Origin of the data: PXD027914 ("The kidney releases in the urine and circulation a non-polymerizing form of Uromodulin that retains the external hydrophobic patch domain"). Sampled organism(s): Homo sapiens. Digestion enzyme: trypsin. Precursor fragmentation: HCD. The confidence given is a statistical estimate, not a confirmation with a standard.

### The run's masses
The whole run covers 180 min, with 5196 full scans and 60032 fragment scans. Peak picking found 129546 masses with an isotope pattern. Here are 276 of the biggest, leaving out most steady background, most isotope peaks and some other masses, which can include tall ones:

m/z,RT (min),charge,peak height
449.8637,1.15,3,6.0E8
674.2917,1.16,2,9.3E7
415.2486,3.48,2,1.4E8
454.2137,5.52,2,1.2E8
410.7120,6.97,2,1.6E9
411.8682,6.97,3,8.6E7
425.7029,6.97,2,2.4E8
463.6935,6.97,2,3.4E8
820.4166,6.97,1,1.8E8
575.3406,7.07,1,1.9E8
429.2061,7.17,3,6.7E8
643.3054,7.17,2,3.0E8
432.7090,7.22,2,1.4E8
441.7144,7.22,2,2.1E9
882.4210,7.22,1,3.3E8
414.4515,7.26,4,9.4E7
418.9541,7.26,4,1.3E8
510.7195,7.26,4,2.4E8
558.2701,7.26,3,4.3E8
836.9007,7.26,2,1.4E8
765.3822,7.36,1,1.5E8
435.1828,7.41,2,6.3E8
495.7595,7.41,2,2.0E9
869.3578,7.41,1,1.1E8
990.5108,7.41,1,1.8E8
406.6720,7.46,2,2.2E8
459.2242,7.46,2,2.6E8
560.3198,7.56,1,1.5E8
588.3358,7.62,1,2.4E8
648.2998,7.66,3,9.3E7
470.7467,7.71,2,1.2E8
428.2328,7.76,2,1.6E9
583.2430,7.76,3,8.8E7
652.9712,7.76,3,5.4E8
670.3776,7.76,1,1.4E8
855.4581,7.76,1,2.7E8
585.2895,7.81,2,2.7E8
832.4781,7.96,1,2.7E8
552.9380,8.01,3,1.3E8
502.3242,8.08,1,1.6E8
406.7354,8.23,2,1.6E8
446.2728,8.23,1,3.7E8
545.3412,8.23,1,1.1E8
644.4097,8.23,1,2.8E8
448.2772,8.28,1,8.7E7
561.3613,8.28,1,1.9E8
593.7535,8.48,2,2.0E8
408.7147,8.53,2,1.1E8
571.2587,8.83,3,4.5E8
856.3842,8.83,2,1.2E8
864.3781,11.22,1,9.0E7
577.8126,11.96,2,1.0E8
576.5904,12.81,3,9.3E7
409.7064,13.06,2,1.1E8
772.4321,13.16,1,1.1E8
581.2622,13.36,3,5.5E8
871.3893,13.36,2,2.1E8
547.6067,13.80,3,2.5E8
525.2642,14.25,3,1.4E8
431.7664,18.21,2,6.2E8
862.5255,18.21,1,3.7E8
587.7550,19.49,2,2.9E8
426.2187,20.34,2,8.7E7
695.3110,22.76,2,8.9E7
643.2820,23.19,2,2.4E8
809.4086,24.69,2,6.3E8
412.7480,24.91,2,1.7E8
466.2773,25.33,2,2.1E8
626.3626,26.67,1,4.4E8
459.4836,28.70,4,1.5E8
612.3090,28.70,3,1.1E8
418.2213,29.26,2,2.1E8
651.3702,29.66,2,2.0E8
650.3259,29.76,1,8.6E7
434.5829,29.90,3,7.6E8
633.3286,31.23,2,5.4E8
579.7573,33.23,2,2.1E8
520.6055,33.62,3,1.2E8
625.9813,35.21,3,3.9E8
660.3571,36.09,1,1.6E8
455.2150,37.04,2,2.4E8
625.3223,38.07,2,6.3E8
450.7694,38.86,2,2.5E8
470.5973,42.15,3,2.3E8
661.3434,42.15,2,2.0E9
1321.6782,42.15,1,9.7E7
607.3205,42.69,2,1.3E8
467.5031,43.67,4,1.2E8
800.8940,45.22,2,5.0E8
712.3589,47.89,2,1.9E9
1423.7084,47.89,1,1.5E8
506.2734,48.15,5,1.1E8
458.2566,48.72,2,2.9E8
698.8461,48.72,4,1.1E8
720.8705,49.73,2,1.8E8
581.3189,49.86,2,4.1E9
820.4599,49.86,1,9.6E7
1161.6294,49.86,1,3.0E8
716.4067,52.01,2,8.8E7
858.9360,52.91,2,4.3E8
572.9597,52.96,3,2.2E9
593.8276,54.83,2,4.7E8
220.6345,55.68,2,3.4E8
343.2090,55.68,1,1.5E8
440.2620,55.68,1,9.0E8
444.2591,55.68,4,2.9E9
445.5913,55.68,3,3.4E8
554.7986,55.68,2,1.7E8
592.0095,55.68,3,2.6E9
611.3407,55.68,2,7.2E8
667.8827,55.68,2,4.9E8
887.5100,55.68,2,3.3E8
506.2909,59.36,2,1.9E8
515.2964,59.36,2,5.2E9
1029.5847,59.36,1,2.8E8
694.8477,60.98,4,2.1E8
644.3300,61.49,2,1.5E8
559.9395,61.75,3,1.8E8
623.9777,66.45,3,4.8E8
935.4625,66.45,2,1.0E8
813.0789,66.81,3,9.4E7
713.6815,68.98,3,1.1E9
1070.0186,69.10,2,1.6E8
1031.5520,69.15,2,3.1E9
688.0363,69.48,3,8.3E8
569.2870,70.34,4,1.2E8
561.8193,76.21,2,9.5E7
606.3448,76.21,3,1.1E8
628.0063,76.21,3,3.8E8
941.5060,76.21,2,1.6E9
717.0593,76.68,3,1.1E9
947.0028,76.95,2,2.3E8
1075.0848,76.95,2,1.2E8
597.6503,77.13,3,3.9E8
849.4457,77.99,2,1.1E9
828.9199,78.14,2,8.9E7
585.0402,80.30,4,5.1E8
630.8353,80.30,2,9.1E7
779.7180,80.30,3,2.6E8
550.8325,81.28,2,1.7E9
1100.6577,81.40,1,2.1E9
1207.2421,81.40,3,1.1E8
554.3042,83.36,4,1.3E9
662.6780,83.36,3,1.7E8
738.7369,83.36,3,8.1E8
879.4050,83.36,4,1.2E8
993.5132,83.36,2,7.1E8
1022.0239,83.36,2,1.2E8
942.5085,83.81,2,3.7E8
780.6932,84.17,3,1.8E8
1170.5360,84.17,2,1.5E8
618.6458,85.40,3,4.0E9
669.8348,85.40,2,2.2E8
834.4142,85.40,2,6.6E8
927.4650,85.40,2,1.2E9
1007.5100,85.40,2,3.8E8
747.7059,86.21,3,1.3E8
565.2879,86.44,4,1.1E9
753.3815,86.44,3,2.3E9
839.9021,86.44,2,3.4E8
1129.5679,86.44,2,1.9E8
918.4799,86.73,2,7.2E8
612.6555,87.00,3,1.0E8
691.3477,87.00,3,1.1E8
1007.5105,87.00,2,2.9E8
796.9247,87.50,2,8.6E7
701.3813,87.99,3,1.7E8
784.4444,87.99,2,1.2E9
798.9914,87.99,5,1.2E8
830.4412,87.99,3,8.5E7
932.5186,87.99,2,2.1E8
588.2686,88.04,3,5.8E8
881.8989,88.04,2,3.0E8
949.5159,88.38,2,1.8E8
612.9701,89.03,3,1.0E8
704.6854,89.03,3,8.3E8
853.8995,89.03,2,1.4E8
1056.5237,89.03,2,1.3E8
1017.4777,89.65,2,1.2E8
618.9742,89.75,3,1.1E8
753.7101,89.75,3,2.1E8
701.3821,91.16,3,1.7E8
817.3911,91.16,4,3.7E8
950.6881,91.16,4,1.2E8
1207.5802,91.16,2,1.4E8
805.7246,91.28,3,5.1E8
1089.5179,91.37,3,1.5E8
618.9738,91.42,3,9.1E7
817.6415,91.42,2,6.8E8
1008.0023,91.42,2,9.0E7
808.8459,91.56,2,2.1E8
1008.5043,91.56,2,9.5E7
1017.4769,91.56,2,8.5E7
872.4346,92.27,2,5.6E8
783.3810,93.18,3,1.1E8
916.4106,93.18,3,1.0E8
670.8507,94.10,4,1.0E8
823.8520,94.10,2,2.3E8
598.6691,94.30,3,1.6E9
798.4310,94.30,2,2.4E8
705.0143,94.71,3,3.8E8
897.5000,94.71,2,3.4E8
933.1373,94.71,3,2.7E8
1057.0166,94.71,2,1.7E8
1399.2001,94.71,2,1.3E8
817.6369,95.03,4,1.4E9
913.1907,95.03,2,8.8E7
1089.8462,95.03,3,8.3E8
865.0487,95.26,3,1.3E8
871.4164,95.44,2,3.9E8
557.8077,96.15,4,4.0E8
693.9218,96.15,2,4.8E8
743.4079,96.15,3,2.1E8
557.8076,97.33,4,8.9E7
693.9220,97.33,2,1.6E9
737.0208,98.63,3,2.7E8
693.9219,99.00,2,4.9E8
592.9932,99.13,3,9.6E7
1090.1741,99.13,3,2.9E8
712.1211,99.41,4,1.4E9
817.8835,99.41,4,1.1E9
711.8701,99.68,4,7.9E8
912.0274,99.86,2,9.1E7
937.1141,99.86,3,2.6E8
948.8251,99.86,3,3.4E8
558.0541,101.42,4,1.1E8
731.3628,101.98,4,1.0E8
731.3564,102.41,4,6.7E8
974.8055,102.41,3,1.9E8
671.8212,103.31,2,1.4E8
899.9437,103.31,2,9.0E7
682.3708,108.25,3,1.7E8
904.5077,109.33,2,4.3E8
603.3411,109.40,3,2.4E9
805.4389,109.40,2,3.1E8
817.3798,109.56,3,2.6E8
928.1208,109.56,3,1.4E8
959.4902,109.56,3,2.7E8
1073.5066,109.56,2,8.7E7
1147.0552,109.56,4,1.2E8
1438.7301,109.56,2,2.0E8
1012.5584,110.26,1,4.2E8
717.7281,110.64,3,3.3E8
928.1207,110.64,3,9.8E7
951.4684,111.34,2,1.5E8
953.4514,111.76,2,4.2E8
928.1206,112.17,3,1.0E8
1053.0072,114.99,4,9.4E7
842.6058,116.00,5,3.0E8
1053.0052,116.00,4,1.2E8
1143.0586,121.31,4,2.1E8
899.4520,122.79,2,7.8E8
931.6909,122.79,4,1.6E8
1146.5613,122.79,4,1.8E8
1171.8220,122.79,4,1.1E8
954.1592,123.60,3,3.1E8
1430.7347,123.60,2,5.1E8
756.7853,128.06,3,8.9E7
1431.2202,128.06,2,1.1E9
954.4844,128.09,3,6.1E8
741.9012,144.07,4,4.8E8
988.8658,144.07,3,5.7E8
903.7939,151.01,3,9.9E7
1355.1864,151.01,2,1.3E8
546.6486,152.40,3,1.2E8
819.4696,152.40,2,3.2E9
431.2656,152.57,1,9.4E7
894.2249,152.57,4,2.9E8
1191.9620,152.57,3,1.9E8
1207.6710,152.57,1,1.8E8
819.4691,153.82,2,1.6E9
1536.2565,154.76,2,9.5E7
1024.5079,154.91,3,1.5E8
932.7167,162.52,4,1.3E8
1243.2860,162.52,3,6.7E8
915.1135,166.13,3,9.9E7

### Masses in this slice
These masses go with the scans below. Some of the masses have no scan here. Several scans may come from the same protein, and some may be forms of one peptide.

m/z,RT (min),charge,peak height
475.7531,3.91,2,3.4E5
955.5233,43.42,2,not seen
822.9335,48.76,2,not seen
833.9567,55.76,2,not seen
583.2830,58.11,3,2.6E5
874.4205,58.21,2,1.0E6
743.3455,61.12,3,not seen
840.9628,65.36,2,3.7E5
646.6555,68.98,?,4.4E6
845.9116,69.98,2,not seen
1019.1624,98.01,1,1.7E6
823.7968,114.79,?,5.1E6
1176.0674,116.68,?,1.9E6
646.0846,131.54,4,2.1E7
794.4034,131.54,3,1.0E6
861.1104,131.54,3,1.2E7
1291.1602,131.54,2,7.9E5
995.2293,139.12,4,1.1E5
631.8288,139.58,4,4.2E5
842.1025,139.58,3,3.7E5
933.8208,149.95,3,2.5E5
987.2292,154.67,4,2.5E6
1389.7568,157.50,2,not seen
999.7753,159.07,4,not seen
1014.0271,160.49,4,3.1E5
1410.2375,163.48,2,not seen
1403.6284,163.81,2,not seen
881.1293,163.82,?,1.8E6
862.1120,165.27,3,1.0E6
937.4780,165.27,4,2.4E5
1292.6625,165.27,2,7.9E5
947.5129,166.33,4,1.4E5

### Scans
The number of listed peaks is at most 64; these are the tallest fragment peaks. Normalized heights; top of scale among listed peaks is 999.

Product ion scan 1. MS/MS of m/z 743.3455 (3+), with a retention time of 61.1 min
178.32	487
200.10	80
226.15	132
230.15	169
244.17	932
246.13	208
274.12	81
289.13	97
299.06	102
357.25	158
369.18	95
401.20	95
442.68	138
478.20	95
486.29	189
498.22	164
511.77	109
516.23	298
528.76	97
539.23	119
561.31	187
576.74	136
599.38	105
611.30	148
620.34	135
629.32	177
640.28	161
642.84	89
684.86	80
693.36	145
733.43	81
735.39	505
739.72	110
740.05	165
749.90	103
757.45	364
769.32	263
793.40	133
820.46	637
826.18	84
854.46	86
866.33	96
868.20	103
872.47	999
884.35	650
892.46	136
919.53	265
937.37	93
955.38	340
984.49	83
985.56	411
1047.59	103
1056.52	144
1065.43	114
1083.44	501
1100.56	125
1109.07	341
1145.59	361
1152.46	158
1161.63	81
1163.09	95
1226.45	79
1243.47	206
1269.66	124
Ranking:
* KC[Carbamidomethyl]SYTEDAQC[Carbamidomethyl]IDGTIE[Methyl]VPK | toss-up
Protein: Beta-2-glycoprotein 1 (APOH, P02749), if the peptide is right
Matched peaks:
244.17 → y2
486.29 → y4
599.38 → y5
757.45 → y7
872.47 → y8
985.56 → y9
1145.59 → y10
289.13 → b2
539.23 → b4
640.28 → b5
769.32 → b6
884.35 → b7
442.68 → b7(2+)
955.38 → b8
478.20 → b8(2+)
1083.44 → b9
1243.47 → b10
226.15 → y2-H2O
854.46 → y8-H2O
866.33 → b7-H2O
937.37 → b8-H2O
1065.43 → b9-H2O
1226.45 → b10-NH3
200.10 → int(AQ)
246.13 → int(C[Carbamidomethyl]I-CO)
274.12 → int(C[Carbamidomethyl]I)

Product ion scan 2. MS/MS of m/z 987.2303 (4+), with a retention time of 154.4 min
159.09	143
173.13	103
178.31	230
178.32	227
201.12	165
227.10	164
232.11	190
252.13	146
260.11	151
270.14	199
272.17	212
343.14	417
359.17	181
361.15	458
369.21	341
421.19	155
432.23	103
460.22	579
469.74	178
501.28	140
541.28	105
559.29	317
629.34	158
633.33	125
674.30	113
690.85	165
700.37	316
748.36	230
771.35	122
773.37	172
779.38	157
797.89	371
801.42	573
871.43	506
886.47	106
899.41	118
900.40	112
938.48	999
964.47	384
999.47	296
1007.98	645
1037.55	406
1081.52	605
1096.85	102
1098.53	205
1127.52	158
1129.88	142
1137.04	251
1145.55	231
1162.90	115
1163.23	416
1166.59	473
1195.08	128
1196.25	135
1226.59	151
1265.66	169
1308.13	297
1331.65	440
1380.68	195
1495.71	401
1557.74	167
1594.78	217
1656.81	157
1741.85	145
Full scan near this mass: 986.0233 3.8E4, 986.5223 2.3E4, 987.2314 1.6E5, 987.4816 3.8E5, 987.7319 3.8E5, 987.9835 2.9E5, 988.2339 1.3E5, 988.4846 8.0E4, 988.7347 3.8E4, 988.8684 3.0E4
Ranking:
* VTC[Carbamidomethyl]VVVDISKDDPEVQFSWFVDDVEVHTAQTQPR | near certain
Matched peaks:
272.17 → y2
501.28 → y4
629.34 → y5
700.37 → y6
801.42 → y7
938.48 → y8
469.74 → y8(2+)
1037.55 → y9
1166.59 → y10
1265.66 → y11
633.33 → y11(2+)
1380.68 → y12
690.85 → y12(2+)
1495.71 → y13
748.36 → y13(2+)
1594.78 → y14
797.89 → y14(2+)
1741.85 → y15
871.43 → y15(2+)
964.47 → y16(2+)
1007.98 → y17(2+)
1081.52 → y18(2+)
1145.55 → y19(2+)
1195.08 → y20(2+)
1308.13 → y22(2+)
1096.85 → y28(3+)
1129.88 → y29(3+)
1162.90 → y30(3+)
201.12 → b2
361.15 → b3
460.22 → b4
559.29 → b5
886.47 → b8
1331.65 → b12
1557.74 → b14
779.38 → b14(2+)
1656.81 → b15
999.47 → y17-NH3(2+)
1137.04 → y19-NH3(2+)
343.14 → b3-H2O
541.28 → b5-H2O
173.13 → a2
432.23 → a4
227.10 → int(PE)
232.11 → int(C[Carbamidomethyl]V-CO)
260.11 → int(C[Carbamidomethyl]V)
359.17 → int(C[Carbamidomethyl]VV)
421.19 → int(FSW)
159.09 → immonium W
1163.23 → y30(3+) M+1

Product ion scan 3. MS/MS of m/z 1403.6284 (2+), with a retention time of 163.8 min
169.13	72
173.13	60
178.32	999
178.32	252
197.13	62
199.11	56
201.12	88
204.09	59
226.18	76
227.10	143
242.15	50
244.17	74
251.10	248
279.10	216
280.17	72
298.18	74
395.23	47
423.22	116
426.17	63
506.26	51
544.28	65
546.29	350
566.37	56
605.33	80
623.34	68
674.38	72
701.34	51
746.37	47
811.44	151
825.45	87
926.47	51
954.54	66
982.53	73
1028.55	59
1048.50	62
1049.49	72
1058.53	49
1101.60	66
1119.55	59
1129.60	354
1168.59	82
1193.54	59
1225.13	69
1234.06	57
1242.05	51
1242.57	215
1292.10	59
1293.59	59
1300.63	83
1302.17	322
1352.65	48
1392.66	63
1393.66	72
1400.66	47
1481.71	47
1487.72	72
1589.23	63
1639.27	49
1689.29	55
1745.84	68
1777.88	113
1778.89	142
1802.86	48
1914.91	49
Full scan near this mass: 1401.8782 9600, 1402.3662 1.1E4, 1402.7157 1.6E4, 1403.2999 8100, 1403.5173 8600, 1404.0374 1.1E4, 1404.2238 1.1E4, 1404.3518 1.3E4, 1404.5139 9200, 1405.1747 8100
Ranking: no reliable match

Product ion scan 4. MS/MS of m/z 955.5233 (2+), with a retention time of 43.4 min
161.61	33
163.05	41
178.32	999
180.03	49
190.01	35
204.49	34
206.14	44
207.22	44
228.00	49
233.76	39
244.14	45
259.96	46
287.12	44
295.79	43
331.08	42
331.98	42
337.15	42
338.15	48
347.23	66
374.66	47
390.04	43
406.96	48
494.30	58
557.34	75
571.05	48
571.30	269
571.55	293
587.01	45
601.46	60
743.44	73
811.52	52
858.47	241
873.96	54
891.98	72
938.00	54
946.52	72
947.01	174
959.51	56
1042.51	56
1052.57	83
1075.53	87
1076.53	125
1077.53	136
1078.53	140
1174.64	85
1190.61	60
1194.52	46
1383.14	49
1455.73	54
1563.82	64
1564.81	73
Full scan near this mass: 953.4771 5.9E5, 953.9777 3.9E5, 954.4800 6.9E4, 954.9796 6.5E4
Ranking:
* SRVTISVDTSKNQFSLK | near certain
Protein: Immunoglobulin heavy variable 4-34 (IGHV4-34, P06331) (or a close relative)
Matched peaks:
347.23 → y3
494.30 → y4
1052.57 → y9
244.14 → b2
557.34 → b5
743.44 → b7
858.47 → b8
959.51 → b9
1174.64 → b11
1563.82 → b14
873.96 → b16-NH3(2+)
946.52 → precursor-H2O(2+)
947.01 → precursor-NH3(2+)
1564.81 → b14 M+1

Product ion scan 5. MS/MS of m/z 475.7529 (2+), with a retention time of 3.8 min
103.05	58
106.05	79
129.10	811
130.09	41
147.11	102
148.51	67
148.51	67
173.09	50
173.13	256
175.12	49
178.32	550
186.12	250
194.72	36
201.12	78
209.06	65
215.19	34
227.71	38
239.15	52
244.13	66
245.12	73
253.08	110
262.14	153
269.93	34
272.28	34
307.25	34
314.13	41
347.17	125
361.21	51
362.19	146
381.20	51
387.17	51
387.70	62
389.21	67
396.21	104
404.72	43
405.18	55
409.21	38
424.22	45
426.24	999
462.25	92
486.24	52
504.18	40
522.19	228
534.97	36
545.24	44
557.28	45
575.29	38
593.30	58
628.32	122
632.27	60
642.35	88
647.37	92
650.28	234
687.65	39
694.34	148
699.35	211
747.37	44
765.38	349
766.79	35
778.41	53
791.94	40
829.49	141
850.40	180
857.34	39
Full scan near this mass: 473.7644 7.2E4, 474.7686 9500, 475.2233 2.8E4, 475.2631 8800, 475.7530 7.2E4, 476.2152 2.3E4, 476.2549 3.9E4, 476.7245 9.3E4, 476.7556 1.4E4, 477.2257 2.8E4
Ranking:
* GKATMTVDK | near certain
Matched peaks:
147.11 → y1
262.14 → y2
361.21 → y3
462.25 → y4
593.30 → y5
694.34 → y6
765.38 → y7
186.12 → b2
129.10 → y1-H2O
130.09 → y1-NH3
244.13 → y2-H2O
575.29 → y5-H2O
747.37 → y7-H2O
239.15 → b3-H2O
405.18 → int(ATMT)

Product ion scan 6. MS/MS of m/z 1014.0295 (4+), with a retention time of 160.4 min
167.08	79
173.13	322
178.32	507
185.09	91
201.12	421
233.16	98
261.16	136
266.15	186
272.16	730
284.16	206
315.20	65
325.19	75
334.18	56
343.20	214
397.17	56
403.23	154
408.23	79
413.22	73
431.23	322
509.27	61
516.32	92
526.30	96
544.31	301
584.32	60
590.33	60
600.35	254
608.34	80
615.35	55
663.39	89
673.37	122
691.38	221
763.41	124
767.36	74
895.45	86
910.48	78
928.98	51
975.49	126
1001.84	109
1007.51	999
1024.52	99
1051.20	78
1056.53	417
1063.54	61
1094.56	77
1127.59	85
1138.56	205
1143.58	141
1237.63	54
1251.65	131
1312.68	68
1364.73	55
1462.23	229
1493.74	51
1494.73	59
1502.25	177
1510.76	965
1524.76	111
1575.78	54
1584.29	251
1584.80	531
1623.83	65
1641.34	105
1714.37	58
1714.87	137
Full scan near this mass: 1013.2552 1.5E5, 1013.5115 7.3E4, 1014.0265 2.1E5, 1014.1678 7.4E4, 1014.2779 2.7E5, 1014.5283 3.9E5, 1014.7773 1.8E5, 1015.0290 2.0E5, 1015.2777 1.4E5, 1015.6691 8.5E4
Ranking:
* TVAAPSVFIFPPSDEQLKSGTASVVC[Carbamidomethyl]LLNNFYPREAK | near certain
Protein: Immunoglobulin kappa light chain (P0DOX7) (or a close relative)
Matched peaks:
600.35 → y5
763.41 → y6
910.48 → y7
1024.52 → y8
1138.56 → y9
1251.65 → y10
1364.73 → y11
1524.76 → y12
1623.83 → y13
1063.54 → y19(2+)
1127.59 → y20(2+)
1312.68 → y23(2+)
1462.23 → y26(2+)
1510.76 → y27(2+)
1007.51 → y27(3+)
1584.29 → y28(2+)
1056.53 → y28(3+)
1714.37 → y30(2+)
1237.63 → y33(3+)
201.12 → b2
272.16 → b3
343.20 → b4
1502.25 → y27-NH3(2+)
1575.78 → y28-NH3(2+)
325.19 → b4-H2O
509.27 → b6-H2O
608.34 → b7-H2O
173.13 → a2
315.20 → a4
167.08 → int(PS-H2O)
185.09 → int(PS)
233.16 → int(FI-CO)
261.16 → int(FI)
266.15 → int(PSV-H2O)
284.16 → int(PSV)
334.18 → int(SVF)
397.17 → int(PPSD)
408.23 → int(FIF)
431.23 → int(PSVF)
544.31 → int(PSVFI)
691.38 → int(PSVFIF)
1584.80 → y28(2+) M+1
1714.87 → y30(2+) M+1

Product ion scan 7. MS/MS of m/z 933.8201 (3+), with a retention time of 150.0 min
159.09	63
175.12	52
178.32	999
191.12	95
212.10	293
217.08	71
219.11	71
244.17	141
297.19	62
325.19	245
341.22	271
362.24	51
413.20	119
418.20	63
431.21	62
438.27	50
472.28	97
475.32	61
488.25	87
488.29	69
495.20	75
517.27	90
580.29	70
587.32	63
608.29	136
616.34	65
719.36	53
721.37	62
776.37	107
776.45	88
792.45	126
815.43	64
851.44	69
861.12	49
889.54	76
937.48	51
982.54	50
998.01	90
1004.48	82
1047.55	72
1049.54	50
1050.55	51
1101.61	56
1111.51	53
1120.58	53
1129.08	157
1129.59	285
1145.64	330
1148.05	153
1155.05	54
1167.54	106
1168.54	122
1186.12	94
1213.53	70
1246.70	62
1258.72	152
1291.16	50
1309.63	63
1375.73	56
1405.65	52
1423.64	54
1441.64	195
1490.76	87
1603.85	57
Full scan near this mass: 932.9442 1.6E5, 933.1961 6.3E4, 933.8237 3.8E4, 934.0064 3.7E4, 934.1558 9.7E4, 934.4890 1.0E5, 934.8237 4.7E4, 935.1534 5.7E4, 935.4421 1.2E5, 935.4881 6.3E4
Ranking:
* FAPNIYVLDYLN[Deamidated]ETQQLTAELKSK | near certain
Protein: Alpha-2-macroglobulin (A2M, Q7SIH1, Bos taurus), a common contaminant
Matched peaks:
362.24 → y3
475.32 → y4
776.45 → y7
889.54 → y8
1145.64 → y10
1246.70 → y11
1375.73 → y12
1490.76 → y13
1603.85 → y14
998.01 → y17(2+)
1047.55 → y18(2+)
1129.08 → y19(2+)
1291.16 → y22(2+)
861.12 → y22(3+)
219.11 → b2
1120.58 → y19-NH3(2+)
191.12 → a2
325.19 → int(PNI)
488.25 → int(PNIY)
587.32 → int(PNIYV)
1129.59 → y19(2+) M+1

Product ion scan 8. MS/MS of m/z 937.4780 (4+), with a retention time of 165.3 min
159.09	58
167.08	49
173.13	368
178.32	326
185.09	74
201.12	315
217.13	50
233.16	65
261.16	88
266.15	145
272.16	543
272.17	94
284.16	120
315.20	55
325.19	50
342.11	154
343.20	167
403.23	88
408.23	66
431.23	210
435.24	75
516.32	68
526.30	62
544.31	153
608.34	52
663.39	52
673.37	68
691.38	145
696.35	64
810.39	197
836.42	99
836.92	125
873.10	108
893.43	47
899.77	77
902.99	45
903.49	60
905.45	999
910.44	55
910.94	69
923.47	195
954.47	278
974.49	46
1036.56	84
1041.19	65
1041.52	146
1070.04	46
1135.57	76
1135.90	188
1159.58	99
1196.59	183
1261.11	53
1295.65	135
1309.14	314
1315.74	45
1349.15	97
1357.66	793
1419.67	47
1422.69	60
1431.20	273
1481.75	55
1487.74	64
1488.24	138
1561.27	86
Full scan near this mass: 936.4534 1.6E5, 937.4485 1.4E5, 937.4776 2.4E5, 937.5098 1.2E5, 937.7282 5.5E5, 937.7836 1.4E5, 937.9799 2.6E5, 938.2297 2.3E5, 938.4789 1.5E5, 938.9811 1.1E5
Ranking: unknown

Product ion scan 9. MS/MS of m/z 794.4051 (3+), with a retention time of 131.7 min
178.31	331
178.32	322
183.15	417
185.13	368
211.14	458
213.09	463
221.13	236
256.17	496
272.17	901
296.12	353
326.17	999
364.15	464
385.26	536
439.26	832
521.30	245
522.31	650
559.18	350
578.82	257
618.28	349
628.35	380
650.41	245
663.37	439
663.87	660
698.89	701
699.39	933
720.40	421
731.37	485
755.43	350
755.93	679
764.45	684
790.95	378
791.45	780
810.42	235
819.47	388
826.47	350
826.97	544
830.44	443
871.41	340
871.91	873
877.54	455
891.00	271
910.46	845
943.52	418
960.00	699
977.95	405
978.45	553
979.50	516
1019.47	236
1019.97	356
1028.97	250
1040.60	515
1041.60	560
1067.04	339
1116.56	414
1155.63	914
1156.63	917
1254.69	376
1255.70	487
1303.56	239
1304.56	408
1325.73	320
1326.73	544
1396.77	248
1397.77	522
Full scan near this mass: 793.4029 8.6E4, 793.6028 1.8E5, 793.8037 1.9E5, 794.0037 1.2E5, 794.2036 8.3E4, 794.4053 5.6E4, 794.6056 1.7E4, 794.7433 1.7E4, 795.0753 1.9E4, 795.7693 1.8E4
Ranking:
* FTDVVAEKDLFHC[Carbamidomethyl]VSFTLPR | near certain
Protein: Alpha-2-macroglobulin (A2M, Q7SIH1, Bos taurus), a common contaminant
Matched peaks:
272.17 → y2
385.26 → y3
720.40 → y6
819.47 → y7
979.50 → y8
1116.56 → y9
810.42 → y13(2+)
910.46 → y15(2+)
960.00 → y16(2+)
1067.04 → y18(2+)
364.15 → b3
221.13 → a2

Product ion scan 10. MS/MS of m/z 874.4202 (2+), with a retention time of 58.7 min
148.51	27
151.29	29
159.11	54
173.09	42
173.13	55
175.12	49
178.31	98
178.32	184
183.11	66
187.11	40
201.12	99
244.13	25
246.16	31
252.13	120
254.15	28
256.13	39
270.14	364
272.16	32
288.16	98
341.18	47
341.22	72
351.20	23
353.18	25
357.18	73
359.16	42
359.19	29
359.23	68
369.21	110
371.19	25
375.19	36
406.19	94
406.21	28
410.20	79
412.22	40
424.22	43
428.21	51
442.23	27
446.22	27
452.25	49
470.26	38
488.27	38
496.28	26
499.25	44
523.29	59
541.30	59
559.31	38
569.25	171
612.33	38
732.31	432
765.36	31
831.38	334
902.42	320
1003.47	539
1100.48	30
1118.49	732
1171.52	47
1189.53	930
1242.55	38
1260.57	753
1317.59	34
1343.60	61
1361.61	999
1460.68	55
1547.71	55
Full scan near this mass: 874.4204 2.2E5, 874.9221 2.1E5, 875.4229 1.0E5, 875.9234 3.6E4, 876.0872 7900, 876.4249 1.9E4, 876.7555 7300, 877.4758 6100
Ranking:
* LSSVTAADTAVYYC[Carbamidomethyl]AR | near certain
Protein: Immunoglobulin heavy variable 4-34 (IGHV4-34, P06331) (or a close relative)
Matched peaks:
175.12 → y1
246.16 → y2
406.19 → y3
569.25 → y4
732.31 → y5
831.38 → y6
902.42 → y7
1003.47 → y8
1118.49 → y9
1189.53 → y10
1260.57 → y11
1361.61 → y12
1460.68 → y13
1547.71 → y14
201.12 → b2
288.16 → b3
488.27 → b5
559.31 → b6
1100.48 → y9-H2O
1171.52 → y10-H2O
1242.55 → y11-H2O
1343.60 → y12-H2O
765.36 → y14-H2O(2+)
183.11 → b2-H2O
270.14 → b3-H2O
369.21 → b4-H2O
470.26 → b5-H2O
541.30 → b6-H2O
612.33 → b7-H2O
173.13 → a2
159.11 → int(SV-CO)
173.09 → int(TA)
187.11 → int(SV)
244.13 → int(TAA)
254.15 → int(VTA-H2O)
272.16 → int(VTA)
359.16 → int(TAAD)
359.19 → int(SVTA)
375.19 → int(SSVT)

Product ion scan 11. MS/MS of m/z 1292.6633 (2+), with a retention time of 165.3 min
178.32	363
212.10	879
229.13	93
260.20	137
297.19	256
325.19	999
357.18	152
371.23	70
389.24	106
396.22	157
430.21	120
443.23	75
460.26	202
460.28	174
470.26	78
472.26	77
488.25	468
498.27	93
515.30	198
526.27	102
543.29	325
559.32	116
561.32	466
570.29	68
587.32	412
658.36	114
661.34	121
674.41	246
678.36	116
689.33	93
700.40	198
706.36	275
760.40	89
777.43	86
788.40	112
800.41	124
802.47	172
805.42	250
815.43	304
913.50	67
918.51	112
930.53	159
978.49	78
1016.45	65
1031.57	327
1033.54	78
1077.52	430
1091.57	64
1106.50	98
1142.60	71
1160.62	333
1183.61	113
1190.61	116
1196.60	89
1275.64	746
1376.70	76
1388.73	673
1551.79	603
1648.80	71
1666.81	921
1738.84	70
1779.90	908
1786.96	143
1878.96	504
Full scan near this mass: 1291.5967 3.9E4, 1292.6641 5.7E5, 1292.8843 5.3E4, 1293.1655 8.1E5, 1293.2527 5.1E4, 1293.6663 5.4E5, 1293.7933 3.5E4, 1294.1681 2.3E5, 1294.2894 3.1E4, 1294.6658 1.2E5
Compared with scan 7, this peptide measures about 215.13 Da lighter. Shifted by that mass: scan 7's y4 to 260.20 (y2 here), y7 to 561.32 (y5 here), y8 to 674.41 (y6 here), y10 to 930.53 (y8 here), y11 to 1031.57 (y9 here).
Ranking:
* FAPNIYVLDYLN[Deamidated]ETQQLTAELK | near certain
Protein: Alpha-2-macroglobulin (A2M, Q7SIH1, Bos taurus), a common contaminant
Matched peaks:
260.20 → y2
389.24 → y3
460.28 → y4
561.32 → y5
674.41 → y6
802.47 → y7
930.53 → y8
1031.57 → y9
1160.62 → y10
1275.64 → y11
1388.73 → y12
1551.79 → y13
1666.81 → y14
1779.90 → y15
1878.96 → y16
1183.61 → y20(2+)
430.21 → b4
543.29 → b5
706.36 → b6
805.42 → b7
918.51 → b8
1033.54 → b9
1196.60 → b10
371.23 → y3-H2O
913.50 → y8-NH3
1142.60 → y10-H2O
1648.80 → y14-H2O
526.27 → b5-NH3
689.33 → b6-NH3
788.40 → b7-NH3
515.30 → a5
678.36 → a6
777.43 → a7
212.10 → int(PN)
325.19 → int(PNI)
396.22 → int(APNI)
488.25 → int(PNIY)
587.32 → int(PNIYV)
700.40 → int(PNIYVL)

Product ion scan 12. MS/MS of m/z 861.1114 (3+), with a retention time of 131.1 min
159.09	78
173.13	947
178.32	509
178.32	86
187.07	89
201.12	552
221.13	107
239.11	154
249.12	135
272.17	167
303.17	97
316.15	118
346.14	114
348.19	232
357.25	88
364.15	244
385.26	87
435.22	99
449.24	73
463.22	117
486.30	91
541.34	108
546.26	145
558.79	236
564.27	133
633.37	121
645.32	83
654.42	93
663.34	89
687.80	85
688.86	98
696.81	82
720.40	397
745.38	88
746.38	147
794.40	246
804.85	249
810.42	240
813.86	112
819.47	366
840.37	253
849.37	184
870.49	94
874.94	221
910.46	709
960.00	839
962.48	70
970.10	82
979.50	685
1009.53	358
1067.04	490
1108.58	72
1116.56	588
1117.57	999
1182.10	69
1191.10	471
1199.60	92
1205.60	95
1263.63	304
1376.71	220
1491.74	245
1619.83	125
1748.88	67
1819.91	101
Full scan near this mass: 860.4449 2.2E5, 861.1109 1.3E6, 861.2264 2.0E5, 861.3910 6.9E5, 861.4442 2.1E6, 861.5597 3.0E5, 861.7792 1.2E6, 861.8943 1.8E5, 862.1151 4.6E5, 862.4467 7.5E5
Against scan 9, the neutral mass is about 200.12 Da heavier. The peaks in common include scan 9's y6, y7, y8, y9, y13(2+), y15(2+), y16(2+) and y18(2+). Shifted by that mass: scan 9's b3 to 564.27 (b5 here).
Ranking:
* SLFTDVVAEKDLFHC[Carbamidomethyl]VSFTLPR | near certain
Protein: Alpha-2-macroglobulin (A2M, Q7SIH1, Bos taurus), a common contaminant
Matched peaks:
272.17 → y2
385.26 → y3
486.30 → y4
633.37 → y5
720.40 → y6
819.47 → y7
979.50 → y8
1116.56 → y9
558.79 → y9(2+)
1263.63 → y10
1376.71 → y11
688.86 → y11(2+)
1491.74 → y12
746.38 → y12(2+)
1619.83 → y13
810.42 → y13(2+)
1748.88 → y14
874.94 → y14(2+)
1819.91 → y15
910.46 → y15(2+)
960.00 → y16(2+)
1009.53 → y17(2+)
1067.04 → y18(2+)
1117.57 → y19(2+)
745.38 → y19(3+)
1191.10 → y20(2+)
794.40 → y20(3+)
201.12 → b2
348.19 → b3
449.24 → b4
564.27 → b5
663.34 → b6
962.48 → b9
1205.60 → b11
1182.10 → y20-H2O(2+)
546.26 → b5-H2O
645.32 → b6-H2O
173.13 → a2
221.13 → int(FT-CO)
249.12 → int(FT)
316.15 → int(TDV)
346.14 → int(FTD-H2O)
364.15 → int(FTD)
435.22 → int(VSFT)
463.22 → int(FTDV)

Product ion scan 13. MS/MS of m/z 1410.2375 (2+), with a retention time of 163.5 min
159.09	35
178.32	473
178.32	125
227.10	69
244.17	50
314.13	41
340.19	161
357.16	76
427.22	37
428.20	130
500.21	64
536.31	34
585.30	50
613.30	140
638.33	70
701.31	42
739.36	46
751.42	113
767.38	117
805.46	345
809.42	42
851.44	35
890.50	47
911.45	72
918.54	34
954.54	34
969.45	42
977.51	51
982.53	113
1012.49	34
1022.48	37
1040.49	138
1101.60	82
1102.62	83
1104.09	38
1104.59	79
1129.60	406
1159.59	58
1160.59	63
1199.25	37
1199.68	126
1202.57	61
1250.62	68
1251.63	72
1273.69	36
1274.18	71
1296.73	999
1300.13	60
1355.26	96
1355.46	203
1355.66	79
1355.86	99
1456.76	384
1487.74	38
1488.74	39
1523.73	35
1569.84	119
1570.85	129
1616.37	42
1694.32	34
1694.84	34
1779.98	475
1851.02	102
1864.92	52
Ranking:
* WSPELPVC[Carbamidomethyl]APIIC[Carbamidomethyl]PPPSIPTFATLR | near certain
Protein: Beta-2-glycoprotein 1 (APOH, P02749)
Matched peaks:
805.46 → y7
918.54 → y8
1102.62 → y10
1199.68 → y11
1296.73 → y12
1456.76 → y13
1569.84 → y14
1779.98 → y16
890.50 → y16(2+)
1851.02 → y17
1104.09 → y20(2+)
1273.69 → y23(2+)
500.21 → b4
613.30 → b5
809.42 → b7
969.45 → b8
1040.49 → b9
1250.62 → b11
1523.73 → b13
1022.48 → b9-H2O
585.30 → a5
1012.49 → a9
227.10 → int(PE)
314.13 → int(SPE)
340.19 → int(PEL)
357.16 → int(PVC[Carbamidomethyl])
427.22 → int(SPEL)
428.20 → int(PVC[Carbamidomethyl]A)
536.31 → int(PELPV)
638.33 → int(PVC[Carbamidomethyl]API)
159.09 → immonium W
1104.59 → y20(2+) M+1
1251.63 → b11 M+1
1274.18 → y23(2+) M+1
1570.85 → y14 M+1

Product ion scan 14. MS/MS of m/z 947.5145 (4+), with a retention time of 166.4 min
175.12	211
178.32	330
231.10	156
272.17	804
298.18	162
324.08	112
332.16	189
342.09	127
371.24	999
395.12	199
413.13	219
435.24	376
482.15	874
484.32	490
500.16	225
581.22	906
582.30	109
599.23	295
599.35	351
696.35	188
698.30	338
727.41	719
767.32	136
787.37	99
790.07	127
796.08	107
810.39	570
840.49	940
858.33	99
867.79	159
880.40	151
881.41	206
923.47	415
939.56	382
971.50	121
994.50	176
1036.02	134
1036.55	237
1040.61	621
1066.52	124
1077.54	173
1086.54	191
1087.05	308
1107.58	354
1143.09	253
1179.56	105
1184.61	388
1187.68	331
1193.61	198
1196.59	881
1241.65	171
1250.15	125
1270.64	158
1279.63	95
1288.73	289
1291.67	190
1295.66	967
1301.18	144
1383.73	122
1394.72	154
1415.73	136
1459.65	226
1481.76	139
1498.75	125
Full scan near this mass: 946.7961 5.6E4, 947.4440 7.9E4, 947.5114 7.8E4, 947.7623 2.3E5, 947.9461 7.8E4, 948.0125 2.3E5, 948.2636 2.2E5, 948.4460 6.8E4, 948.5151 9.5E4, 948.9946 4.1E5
Ranking:
* TEVSNNHVLIYLDKVTN[Deamidated]ETLTLTFTVLQDIPVR | very likely
Protein: Alpha-2-macroglobulin (A2M, Q7SIH1, Bos taurus), a common contaminant
Matched peaks:
175.12 → y1
371.24 → y3
484.32 → y4
599.35 → y5
727.41 → y6
840.49 → y7
939.56 → y8
1040.61 → y9
1187.68 → y10
1288.73 → y11
231.10 → b2
881.41 → b8
994.50 → b9
1107.58 → b10
1270.64 → b11
1383.73 → b12
1498.75 → b13
971.50 → b17(2+)
1036.02 → b18(2+)
1086.54 → b19(2+)
1143.09 → b20(2+)
1193.61 → b21(2+)
796.08 → b21(3+)
1250.15 → b22(2+)
1077.54 → b19-H2O(2+)
1184.61 → b21-H2O(2+)
1241.65 → b22-NH3(2+)
1291.67 → b23-H2O(2+)
1415.73 → b25-H2O(2+)
1087.05 → b19(2+) M+1

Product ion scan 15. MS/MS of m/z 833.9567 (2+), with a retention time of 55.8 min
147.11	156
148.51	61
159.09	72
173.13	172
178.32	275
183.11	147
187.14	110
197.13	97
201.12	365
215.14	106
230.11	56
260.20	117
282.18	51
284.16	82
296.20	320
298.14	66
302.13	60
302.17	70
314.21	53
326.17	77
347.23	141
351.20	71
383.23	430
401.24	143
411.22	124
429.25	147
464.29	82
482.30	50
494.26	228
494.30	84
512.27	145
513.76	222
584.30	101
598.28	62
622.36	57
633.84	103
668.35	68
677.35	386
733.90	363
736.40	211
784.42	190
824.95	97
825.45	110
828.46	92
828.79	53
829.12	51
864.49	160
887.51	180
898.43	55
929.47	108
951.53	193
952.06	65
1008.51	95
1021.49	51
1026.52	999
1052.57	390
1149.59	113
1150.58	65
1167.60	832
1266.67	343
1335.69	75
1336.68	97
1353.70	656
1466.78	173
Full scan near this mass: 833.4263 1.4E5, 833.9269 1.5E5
Against scan 4, the neutral mass is about 243.13 Da lighter. Recurring here: scan 4's y3, y4 and y9. Shifted by that mass: that scan's b5 to 314.21 (b3 here).
Ranking:
* VTISVDTSKNQFSLK | near certain
Protein: Immunoglobulin heavy variable 4-34 (IGHV4-34, P06331) (or a close relative)
Matched peaks:
147.11 → y1
260.20 → y2
347.23 → y3
494.30 → y4
622.36 → y5
736.40 → y6
864.49 → y7
951.53 → y8
1052.57 → y9
1167.60 → y10
584.30 → y10(2+)
1266.67 → y11
633.84 → y11(2+)
1353.70 → y12
677.35 → y12(2+)
1466.78 → y13
733.90 → y13(2+)
784.42 → y14(2+)
201.12 → b2
314.21 → b3
401.24 → b4
1149.59 → y10-H2O
1150.58 → y10-NH3
1335.69 → y12-H2O
1336.68 → y12-NH3
668.35 → y12-H2O(2+)
183.11 → b2-H2O
296.20 → b3-H2O
383.23 → b4-H2O
482.30 → b5-H2O
173.13 → a2
824.95 → precursor-H2O(2+)
825.45 → precursor-NH3(2+)
187.14 → int(TI-CO)
197.13 → int(TI-H2O)
215.14 → int(TI)
284.16 → int(TIS-H2O)
302.13 → int(SVD)
302.17 → int(TIS)

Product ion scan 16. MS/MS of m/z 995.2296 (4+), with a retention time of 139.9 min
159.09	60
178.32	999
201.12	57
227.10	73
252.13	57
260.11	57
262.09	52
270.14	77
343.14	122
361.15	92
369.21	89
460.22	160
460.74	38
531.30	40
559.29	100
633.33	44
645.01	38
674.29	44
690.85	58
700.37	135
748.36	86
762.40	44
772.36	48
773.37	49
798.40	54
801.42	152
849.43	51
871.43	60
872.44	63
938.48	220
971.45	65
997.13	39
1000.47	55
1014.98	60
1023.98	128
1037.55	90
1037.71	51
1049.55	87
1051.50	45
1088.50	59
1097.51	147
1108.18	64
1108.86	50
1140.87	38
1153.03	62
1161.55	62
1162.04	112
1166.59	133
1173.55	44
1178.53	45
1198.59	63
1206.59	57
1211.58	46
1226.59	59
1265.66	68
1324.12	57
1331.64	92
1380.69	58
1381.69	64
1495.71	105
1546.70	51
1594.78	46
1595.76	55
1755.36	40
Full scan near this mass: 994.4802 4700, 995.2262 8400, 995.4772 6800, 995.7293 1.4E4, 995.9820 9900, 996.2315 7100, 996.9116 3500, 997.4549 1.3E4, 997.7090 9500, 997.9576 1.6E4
Relative to scan 2, the neutral mass is about 32.00 Da heavier. Recurring here: that scan's y11, y11(2+), y12, y12(2+), y13, y13(2+), y14 and y15(2+). Shifted by that mass, divided by the ion's charge: that scan's y17(2+) to 1023.98, y18(2+) to 1097.51, y19(2+) to 1161.55, y22(2+) to 1324.12, y30(3+) to 1173.55.
Ranking:
* VTC[Carbamidomethyl]VVVDISKDDPEVQFSW[Dioxidation]FVDDVEVHTAQTQPR | very likely
Matched peaks:
700.37 → y6
801.42 → y7
938.48 → y8
1037.55 → y9
1166.59 → y10
1265.66 → y11
633.33 → y11(2+)
1380.69 → y12
690.85 → y12(2+)
1495.71 → y13
748.36 → y13(2+)
1594.78 → y14
871.43 → y15(2+)
1023.98 → y17(2+)
1097.51 → y18(2+)
1161.55 → y19(2+)
1324.12 → y22(2+)
1546.70 → y26(2+)
1173.55 → y30(3+)
1206.59 → y31(3+)
201.12 → b2
361.15 → b3
460.22 → b4
559.29 → b5
1331.64 → b12
460.74 → y8-H2O(2+)
971.45 → y16-H2O(2+)
1014.98 → y17-H2O(2+)
1088.50 → y18-H2O(2+)
1153.03 → y19-NH3(2+)
343.14 → b3-H2O
531.30 → a5
227.10 → int(PE)
260.11 → int(C[Carbamidomethyl]V)
262.09 → int(TC[Carbamidomethyl])
159.09 → immonium W
1162.04 → y19(2+) M+1
1381.69 → y12 M+1

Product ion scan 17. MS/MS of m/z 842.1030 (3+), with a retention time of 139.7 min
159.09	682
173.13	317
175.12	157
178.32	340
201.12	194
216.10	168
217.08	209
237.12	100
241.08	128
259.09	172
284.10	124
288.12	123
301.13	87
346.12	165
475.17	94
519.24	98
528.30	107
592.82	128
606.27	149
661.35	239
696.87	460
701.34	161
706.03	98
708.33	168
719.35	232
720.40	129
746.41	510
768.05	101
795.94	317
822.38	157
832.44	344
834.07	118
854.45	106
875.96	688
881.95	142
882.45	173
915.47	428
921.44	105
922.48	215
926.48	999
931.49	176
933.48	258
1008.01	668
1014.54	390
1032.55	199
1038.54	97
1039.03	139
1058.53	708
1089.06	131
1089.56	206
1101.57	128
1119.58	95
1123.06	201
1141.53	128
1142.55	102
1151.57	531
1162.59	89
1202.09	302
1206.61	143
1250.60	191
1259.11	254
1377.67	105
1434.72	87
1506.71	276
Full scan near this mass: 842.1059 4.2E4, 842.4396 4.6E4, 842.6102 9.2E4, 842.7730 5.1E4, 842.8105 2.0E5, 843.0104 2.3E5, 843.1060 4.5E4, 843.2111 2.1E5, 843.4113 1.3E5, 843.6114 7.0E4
Relative to scan 12, the neutral mass is about 57.03 Da lighter. The peaks in common include that scan's b2 and y6. Moved by the same mass, divided by the ion's charge: that scan's y8 to 922.48, y10 to 1206.61, y12 to 1434.72, y15(2+) to 881.95, y16(2+) to 931.49.
Ranking:
* SLFTDVVAEKDLFHCVSFTLPR | very likely
Protein: Alpha-2-macroglobulin (A2M, Q7SIH1, Bos taurus), a common contaminant
Matched peaks:
175.12 → y1
720.40 → y6
922.48 → y8
1206.61 → y10
1434.72 → y12
881.95 → y15(2+)
931.49 → y16(2+)
1038.54 → y18(2+)
1089.06 → y19(2+)
1162.59 → y20(2+)
201.12 → b2
173.13 → a2
882.45 → y15(2+) M+1
1039.03 → y18(2+) M+1
1089.56 → y19(2+) M+1

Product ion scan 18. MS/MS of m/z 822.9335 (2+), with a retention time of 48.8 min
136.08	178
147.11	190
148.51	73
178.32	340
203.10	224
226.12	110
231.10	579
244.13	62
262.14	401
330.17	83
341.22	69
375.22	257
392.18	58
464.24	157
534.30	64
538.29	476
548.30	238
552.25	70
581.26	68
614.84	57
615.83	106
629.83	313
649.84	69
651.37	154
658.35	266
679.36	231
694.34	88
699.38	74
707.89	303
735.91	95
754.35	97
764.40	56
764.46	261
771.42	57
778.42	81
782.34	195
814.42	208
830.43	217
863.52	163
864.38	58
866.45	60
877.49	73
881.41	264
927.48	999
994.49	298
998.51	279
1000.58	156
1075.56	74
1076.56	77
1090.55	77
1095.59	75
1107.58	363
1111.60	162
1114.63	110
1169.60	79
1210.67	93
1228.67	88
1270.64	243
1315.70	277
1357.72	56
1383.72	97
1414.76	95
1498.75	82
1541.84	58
Relative to scan 14, the neutral mass is about 2142.18 Da lighter. The peaks in common include scan 14's b2, b8, b9, b10, b11, b12 and b13.
Ranking:
* TEVSNNHVLIYLDK | near certain
Protein: Alpha-2-macroglobulin (A2M, Q7SIH1, Bos taurus), a common contaminant
Matched peaks:
147.11 → y1
262.14 → y2
375.22 → y3
538.29 → y4
651.37 → y5
764.46 → y6
863.52 → y7
1000.58 → y8
1114.63 → y9
1228.67 → y10
614.84 → y10(2+)
1315.70 → y11
658.35 → y11(2+)
1414.76 → y12
707.89 → y12(2+)
231.10 → b2
330.17 → b3
782.34 → b7
881.41 → b8
994.49 → b9
1107.58 → b10
1270.64 → b11
1383.72 → b12
1498.75 → b13
244.13 → y2-H2O
1210.67 → y10-H2O
649.84 → y11-NH3(2+)
699.38 → y12-NH3(2+)
864.38 → b8-NH3
1090.55 → b10-NH3
203.10 → a2
754.35 → a7
814.42 → precursor-NH3(2+)
392.18 → int(YLD)
136.08 → immonium Y

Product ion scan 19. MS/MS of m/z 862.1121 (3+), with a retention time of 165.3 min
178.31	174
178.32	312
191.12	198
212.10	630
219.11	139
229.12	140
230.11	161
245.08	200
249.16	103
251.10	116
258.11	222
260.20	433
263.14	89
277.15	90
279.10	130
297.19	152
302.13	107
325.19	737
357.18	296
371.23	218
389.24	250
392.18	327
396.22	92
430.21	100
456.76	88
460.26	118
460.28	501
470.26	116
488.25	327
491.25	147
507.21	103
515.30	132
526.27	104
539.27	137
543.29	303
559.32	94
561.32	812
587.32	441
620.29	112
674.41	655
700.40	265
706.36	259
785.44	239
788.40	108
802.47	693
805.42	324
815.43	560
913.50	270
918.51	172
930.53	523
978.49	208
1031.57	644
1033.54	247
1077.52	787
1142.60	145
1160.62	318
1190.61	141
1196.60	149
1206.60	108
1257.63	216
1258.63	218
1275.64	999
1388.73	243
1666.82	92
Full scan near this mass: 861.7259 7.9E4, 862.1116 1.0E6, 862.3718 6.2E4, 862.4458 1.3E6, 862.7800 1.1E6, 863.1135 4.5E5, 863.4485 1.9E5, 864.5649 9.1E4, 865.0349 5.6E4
Same neutral mass as scan 11, in a different charge state and at about the same time. Shared peaks include scan 11's y6, y7, y8, y9, y10, y11, y12 and y14.
Ranking:
* FAPNIYVLDYLN[Deamidated]ETQQLTAELK | near certain
Protein: Alpha-2-macroglobulin (A2M, Q7SIH1, Bos taurus), a common contaminant
Matched peaks:
260.20 → y2
389.24 → y3
460.28 → y4
561.32 → y5
674.41 → y6
802.47 → y7
930.53 → y8
1031.57 → y9
1160.62 → y10
1275.64 → y11
1388.73 → y12
1666.82 → y14
219.11 → b2
430.21 → b4
543.29 → b5
706.36 → b6
805.42 → b7
918.51 → b8
1033.54 → b9
1196.60 → b10
371.23 → y3-H2O
785.44 → y7-NH3
913.50 → y8-NH3
456.76 → y8-H2O(2+)
1142.60 → y10-H2O
1257.63 → y11-H2O
1258.63 → y11-NH3
526.27 → b5-NH3
788.40 → b7-NH3
191.12 → a2
515.30 → a5
212.10 → int(PN)
229.12 → int(LD)
230.11 → int(TQ)
245.08 → int(N[Deamidated]E)
249.16 → int(IY-CO)
251.10 → int(DY-CO)
263.14 → int(YV)
277.15 → int(IY)
279.10 → int(DY)
302.13 → int(TAE)
325.19 → int(PNI)
392.18 → int(LDY)
396.22 → int(APNI)
488.25 → int(PNIY)
491.25 → int(YVLD)
507.21 → int(DYLN[Deamidated])
587.32 → int(PNIYV)
700.40 → int(PNIYVL)

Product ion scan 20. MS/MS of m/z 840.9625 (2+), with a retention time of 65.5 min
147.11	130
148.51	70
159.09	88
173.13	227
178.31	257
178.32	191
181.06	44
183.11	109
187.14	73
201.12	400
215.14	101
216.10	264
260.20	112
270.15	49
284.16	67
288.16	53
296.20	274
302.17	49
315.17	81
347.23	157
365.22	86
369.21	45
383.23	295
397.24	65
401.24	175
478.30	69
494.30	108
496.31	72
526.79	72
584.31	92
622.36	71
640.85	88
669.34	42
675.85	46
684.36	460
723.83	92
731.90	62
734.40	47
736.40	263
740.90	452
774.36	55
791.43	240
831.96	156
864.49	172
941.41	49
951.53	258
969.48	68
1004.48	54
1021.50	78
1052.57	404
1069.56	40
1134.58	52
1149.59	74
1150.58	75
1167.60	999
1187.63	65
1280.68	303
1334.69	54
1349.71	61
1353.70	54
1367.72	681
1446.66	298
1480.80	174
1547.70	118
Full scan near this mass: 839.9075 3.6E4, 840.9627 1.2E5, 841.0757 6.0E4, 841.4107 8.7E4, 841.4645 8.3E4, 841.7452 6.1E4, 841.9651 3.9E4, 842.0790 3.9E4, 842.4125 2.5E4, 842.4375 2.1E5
Ranking: no peptide assigned

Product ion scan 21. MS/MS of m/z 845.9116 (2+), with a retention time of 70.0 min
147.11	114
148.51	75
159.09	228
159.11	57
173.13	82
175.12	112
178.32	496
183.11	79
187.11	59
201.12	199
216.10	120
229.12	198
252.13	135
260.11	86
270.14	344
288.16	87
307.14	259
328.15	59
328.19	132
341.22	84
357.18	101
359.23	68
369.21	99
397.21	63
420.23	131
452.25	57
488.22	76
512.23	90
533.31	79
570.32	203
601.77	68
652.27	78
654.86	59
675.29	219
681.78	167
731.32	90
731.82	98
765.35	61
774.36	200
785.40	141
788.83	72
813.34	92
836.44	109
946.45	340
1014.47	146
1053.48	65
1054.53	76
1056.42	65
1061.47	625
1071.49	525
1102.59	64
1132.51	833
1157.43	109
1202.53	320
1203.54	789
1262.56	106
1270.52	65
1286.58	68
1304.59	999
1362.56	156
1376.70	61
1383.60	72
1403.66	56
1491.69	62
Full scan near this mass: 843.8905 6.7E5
Against scan 10, the neutral mass is about 57.02 Da lighter. Recurring here: scan 10's b2, b3 and y1. Moved by the same mass: that scan's y4 to 512.23, y5 to 675.29, y6 to 774.36, y8 to 946.45, y9 to 1061.47.
Ranking:
* LSSVTAADTAVYYCAR | near certain
Protein: Immunoglobulin heavy variable 4-34 (IGHV4-34, P06331) (or a close relative)
Matched peaks:
175.12 → y1
512.23 → y4
675.29 → y5
774.36 → y6
946.45 → y8
1061.47 → y9
1132.51 → y10
1203.54 → y11
1304.59 → y12
1403.66 → y13
201.12 → b2
288.16 → b3
1286.58 → y12-H2O
183.11 → b2-H2O
270.14 → b3-H2O
369.21 → b4-H2O
173.13 → a2
159.11 → int(SV-CO)
187.11 → int(SV)

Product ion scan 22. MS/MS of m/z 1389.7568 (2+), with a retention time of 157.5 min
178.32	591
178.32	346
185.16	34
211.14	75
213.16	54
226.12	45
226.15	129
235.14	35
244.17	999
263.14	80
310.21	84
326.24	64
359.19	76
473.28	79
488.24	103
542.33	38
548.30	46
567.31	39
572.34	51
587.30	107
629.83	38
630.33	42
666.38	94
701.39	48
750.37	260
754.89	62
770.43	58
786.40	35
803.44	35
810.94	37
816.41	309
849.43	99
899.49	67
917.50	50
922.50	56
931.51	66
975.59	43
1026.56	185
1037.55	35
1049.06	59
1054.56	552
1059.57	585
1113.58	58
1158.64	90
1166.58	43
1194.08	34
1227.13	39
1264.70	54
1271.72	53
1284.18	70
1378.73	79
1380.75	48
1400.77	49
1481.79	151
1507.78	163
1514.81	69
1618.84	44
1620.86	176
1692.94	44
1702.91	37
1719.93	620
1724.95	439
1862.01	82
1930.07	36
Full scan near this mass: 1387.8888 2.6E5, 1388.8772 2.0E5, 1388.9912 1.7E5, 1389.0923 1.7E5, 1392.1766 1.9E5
Ranking:
* IVLLDESFHPLNELVPLVYVEDPK | near certain
Protein: Alpha-2-macroglobulin (A2M, Q7SIH1, Bos taurus), a common contaminant
Matched peaks:
244.17 → y2
359.19 → y3
488.24 → y4
587.30 → y5
750.37 → y6
849.43 → y7
1059.57 → y9
1158.64 → y10
1271.72 → y11
1400.77 → y12
1514.81 → y13
1724.95 → y15
1862.01 → y16
931.51 → y16(2+)
1227.13 → y21(2+)
213.16 → b2
326.24 → b3
770.43 → b7
917.50 → b8
1054.56 → b9
1264.70 → b11
1378.73 → b12
1507.78 → b13
1620.86 → b14
810.94 → b14(2+)
1719.93 → b15
1930.07 → b17
226.15 → y2-H2O
922.50 → y16-H2O(2+)
899.49 → b8-H2O
1702.91 → b15-NH3
185.16 → a2
1026.56 → a9
1380.75 → precursor-H2O(2+)
211.14 → int(PL)
235.14 → int(VY-CO)
263.14 → int(VY)
310.21 → int(LVP)
473.28 → int(PLVY)
567.31 → int(PLNEL)
572.34 → int(PLVYV)
666.38 → int(PLNELV)
701.39 → int(PLVYVE)

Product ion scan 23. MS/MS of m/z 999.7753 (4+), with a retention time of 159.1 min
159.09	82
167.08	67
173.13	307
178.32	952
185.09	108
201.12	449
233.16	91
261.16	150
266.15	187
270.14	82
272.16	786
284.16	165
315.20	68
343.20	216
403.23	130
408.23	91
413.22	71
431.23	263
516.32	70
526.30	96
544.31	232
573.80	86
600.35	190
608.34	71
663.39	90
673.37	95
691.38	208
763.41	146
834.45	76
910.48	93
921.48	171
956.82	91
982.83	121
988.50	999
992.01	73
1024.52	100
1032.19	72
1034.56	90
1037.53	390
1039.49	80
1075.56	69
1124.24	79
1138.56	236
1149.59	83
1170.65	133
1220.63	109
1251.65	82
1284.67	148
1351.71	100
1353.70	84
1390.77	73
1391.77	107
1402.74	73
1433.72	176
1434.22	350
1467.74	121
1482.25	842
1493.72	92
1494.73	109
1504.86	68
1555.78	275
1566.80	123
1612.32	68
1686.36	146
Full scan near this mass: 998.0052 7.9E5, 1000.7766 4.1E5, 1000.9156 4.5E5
Against scan 6, this peptide measures about 57.02 Da lighter. The peaks in common include that scan's b3, b4, y5, y6, y7, y8, y9 and y10. Moved by the same mass, divided by the ion's charge: that scan's y12 to 1467.74, y13 to 1566.80, y26(2+) to 1433.72, y27(2+) to 1482.25, y27(3+) to 988.50.
Ranking:
* TVAAPSVFIFPPSDEQLKSGTASVVCLLNNFYPREAK | very likely
Protein: Immunoglobulin kappa light chain (P0DOX7) (or a close relative)
Matched peaks:
600.35 → y5
763.41 → y6
910.48 → y7
1024.52 → y8
1138.56 → y9
1251.65 → y10
1467.74 → y12
1566.80 → y13
1433.72 → y26(2+)
1482.25 → y27(2+)
988.50 → y27(3+)
1555.78 → y28(2+)
1037.53 → y28(3+)
1612.32 → y29(2+)
1124.24 → y30(3+)
201.12 → b2
272.16 → b3
343.20 → b4
608.34 → b7-H2O
173.13 → a2
315.20 → a4
167.08 → int(PS-H2O)
185.09 → int(PS)
233.16 → int(FI-CO)
261.16 → int(FI)
266.15 → int(PSV-H2O)
284.16 → int(PSV)
408.23 → int(FIF)
431.23 → int(PSVF)
544.31 → int(PSVFI)
691.38 → int(PSVFIF)
1434.22 → y26(2+) M+1

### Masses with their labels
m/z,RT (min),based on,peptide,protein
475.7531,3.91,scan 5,GKATMTVDK,-
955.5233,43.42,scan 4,SRVTISVDTSKNQFSLK,IGHV4-34 (or a close relative)
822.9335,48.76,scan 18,TEVSNNHVLIYLDK,"A2M of Bos taurus, a contaminant"
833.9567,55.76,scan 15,VTISVDTSKNQFSLK,IGHV4-34 (or a close relative)
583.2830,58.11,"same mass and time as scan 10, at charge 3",LSSVTAADTAVYYC[Carbamidomethyl]AR,IGHV4-34 (or a close relative)
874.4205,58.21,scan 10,LSSVTAADTAVYYC[Carbamidomethyl]AR,IGHV4-34 (or a close relative)
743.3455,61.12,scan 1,KC[Carbamidomethyl]SYTEDAQC[Carbamidomethyl]IDGTIE[Methyl]VPK (only a guess),"APOH, if the peptide is right"
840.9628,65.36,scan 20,unassigned,-
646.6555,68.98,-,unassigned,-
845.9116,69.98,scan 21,LSSVTAADTAVYYCAR,IGHV4-34 (or a close relative)
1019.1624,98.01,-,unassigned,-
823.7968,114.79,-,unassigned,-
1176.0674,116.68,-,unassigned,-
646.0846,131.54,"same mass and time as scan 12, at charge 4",SLFTDVVAEKDLFHC[Carbamidomethyl]VSFTLPR,"A2M of Bos taurus, a contaminant"
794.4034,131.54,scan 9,FTDVVAEKDLFHC[Carbamidomethyl]VSFTLPR,"A2M of Bos taurus, a contaminant"
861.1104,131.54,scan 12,SLFTDVVAEKDLFHC[Carbamidomethyl]VSFTLPR,"A2M of Bos taurus, a contaminant"
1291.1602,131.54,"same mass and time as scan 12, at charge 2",SLFTDVVAEKDLFHC[Carbamidomethyl]VSFTLPR,"A2M of Bos taurus, a contaminant"
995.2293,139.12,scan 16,VTC[Carbamidomethyl]VVVDISKDDPEVQFSW[Dioxidation]FVDDVEVHTAQTQPR,-
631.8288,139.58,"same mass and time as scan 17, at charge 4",SLFTDVVAEKDLFHCVSFTLPR,"A2M of Bos taurus, a contaminant"
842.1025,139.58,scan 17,SLFTDVVAEKDLFHCVSFTLPR,"A2M of Bos taurus, a contaminant"
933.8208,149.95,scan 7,FAPNIYVLDYLN[Deamidated]ETQQLTAELKSK,"A2M of Bos taurus, a contaminant"
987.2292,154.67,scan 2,VTC[Carbamidomethyl]VVVDISKDDPEVQFSWFVDDVEVHTAQTQPR,-
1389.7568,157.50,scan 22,IVLLDESFHPLNELVPLVYVEDPK,"A2M of Bos taurus, a contaminant"
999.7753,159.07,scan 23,TVAAPSVFIFPPSDEQLKSGTASVVCLLNNFYPREAK,Immunoglobulin kappa light chain (P0DOX7) (or a close relative)
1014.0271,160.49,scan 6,TVAAPSVFIFPPSDEQLKSGTASVVC[Carbamidomethyl]LLNNFYPREAK,Immunoglobulin kappa light chain (P0DOX7) (or a close relative)
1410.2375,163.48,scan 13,WSPELPVC[Carbamidomethyl]APIIC[Carbamidomethyl]PPPSIPTFATLR,APOH
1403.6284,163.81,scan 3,unassigned,-
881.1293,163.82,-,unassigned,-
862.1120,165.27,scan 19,FAPNIYVLDYLN[Deamidated]ETQQLTAELK,"A2M of Bos taurus, a contaminant"
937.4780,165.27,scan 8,unassigned,-
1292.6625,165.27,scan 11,FAPNIYVLDYLN[Deamidated]ETQQLTAELK,"A2M of Bos taurus, a contaminant"
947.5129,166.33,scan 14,TEVSNNHVLIYLDKVTN[Deamidated]ETLTLTFTVLQDIPVR,"A2M of Bos taurus, a contaminant"

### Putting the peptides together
- Scans 4, 10, 15 and 21: 3 peptides of Immunoglobulin heavy variable 4-34 (IGHV4-34, P06331). These scans cover residues 91-123 of its 123 residues. Each could also come from a close relative.
- Scans 7, 9, 11, 12, 14, 17, 18, 19 and 22: 7 peptides of Alpha-2-macroglobulin (A2M, Q7SIH1, Bos taurus), a common contaminant. These scans cover residues 72-93, 148-171, 1017-1040 and 1444-1476 of its 1510 residues.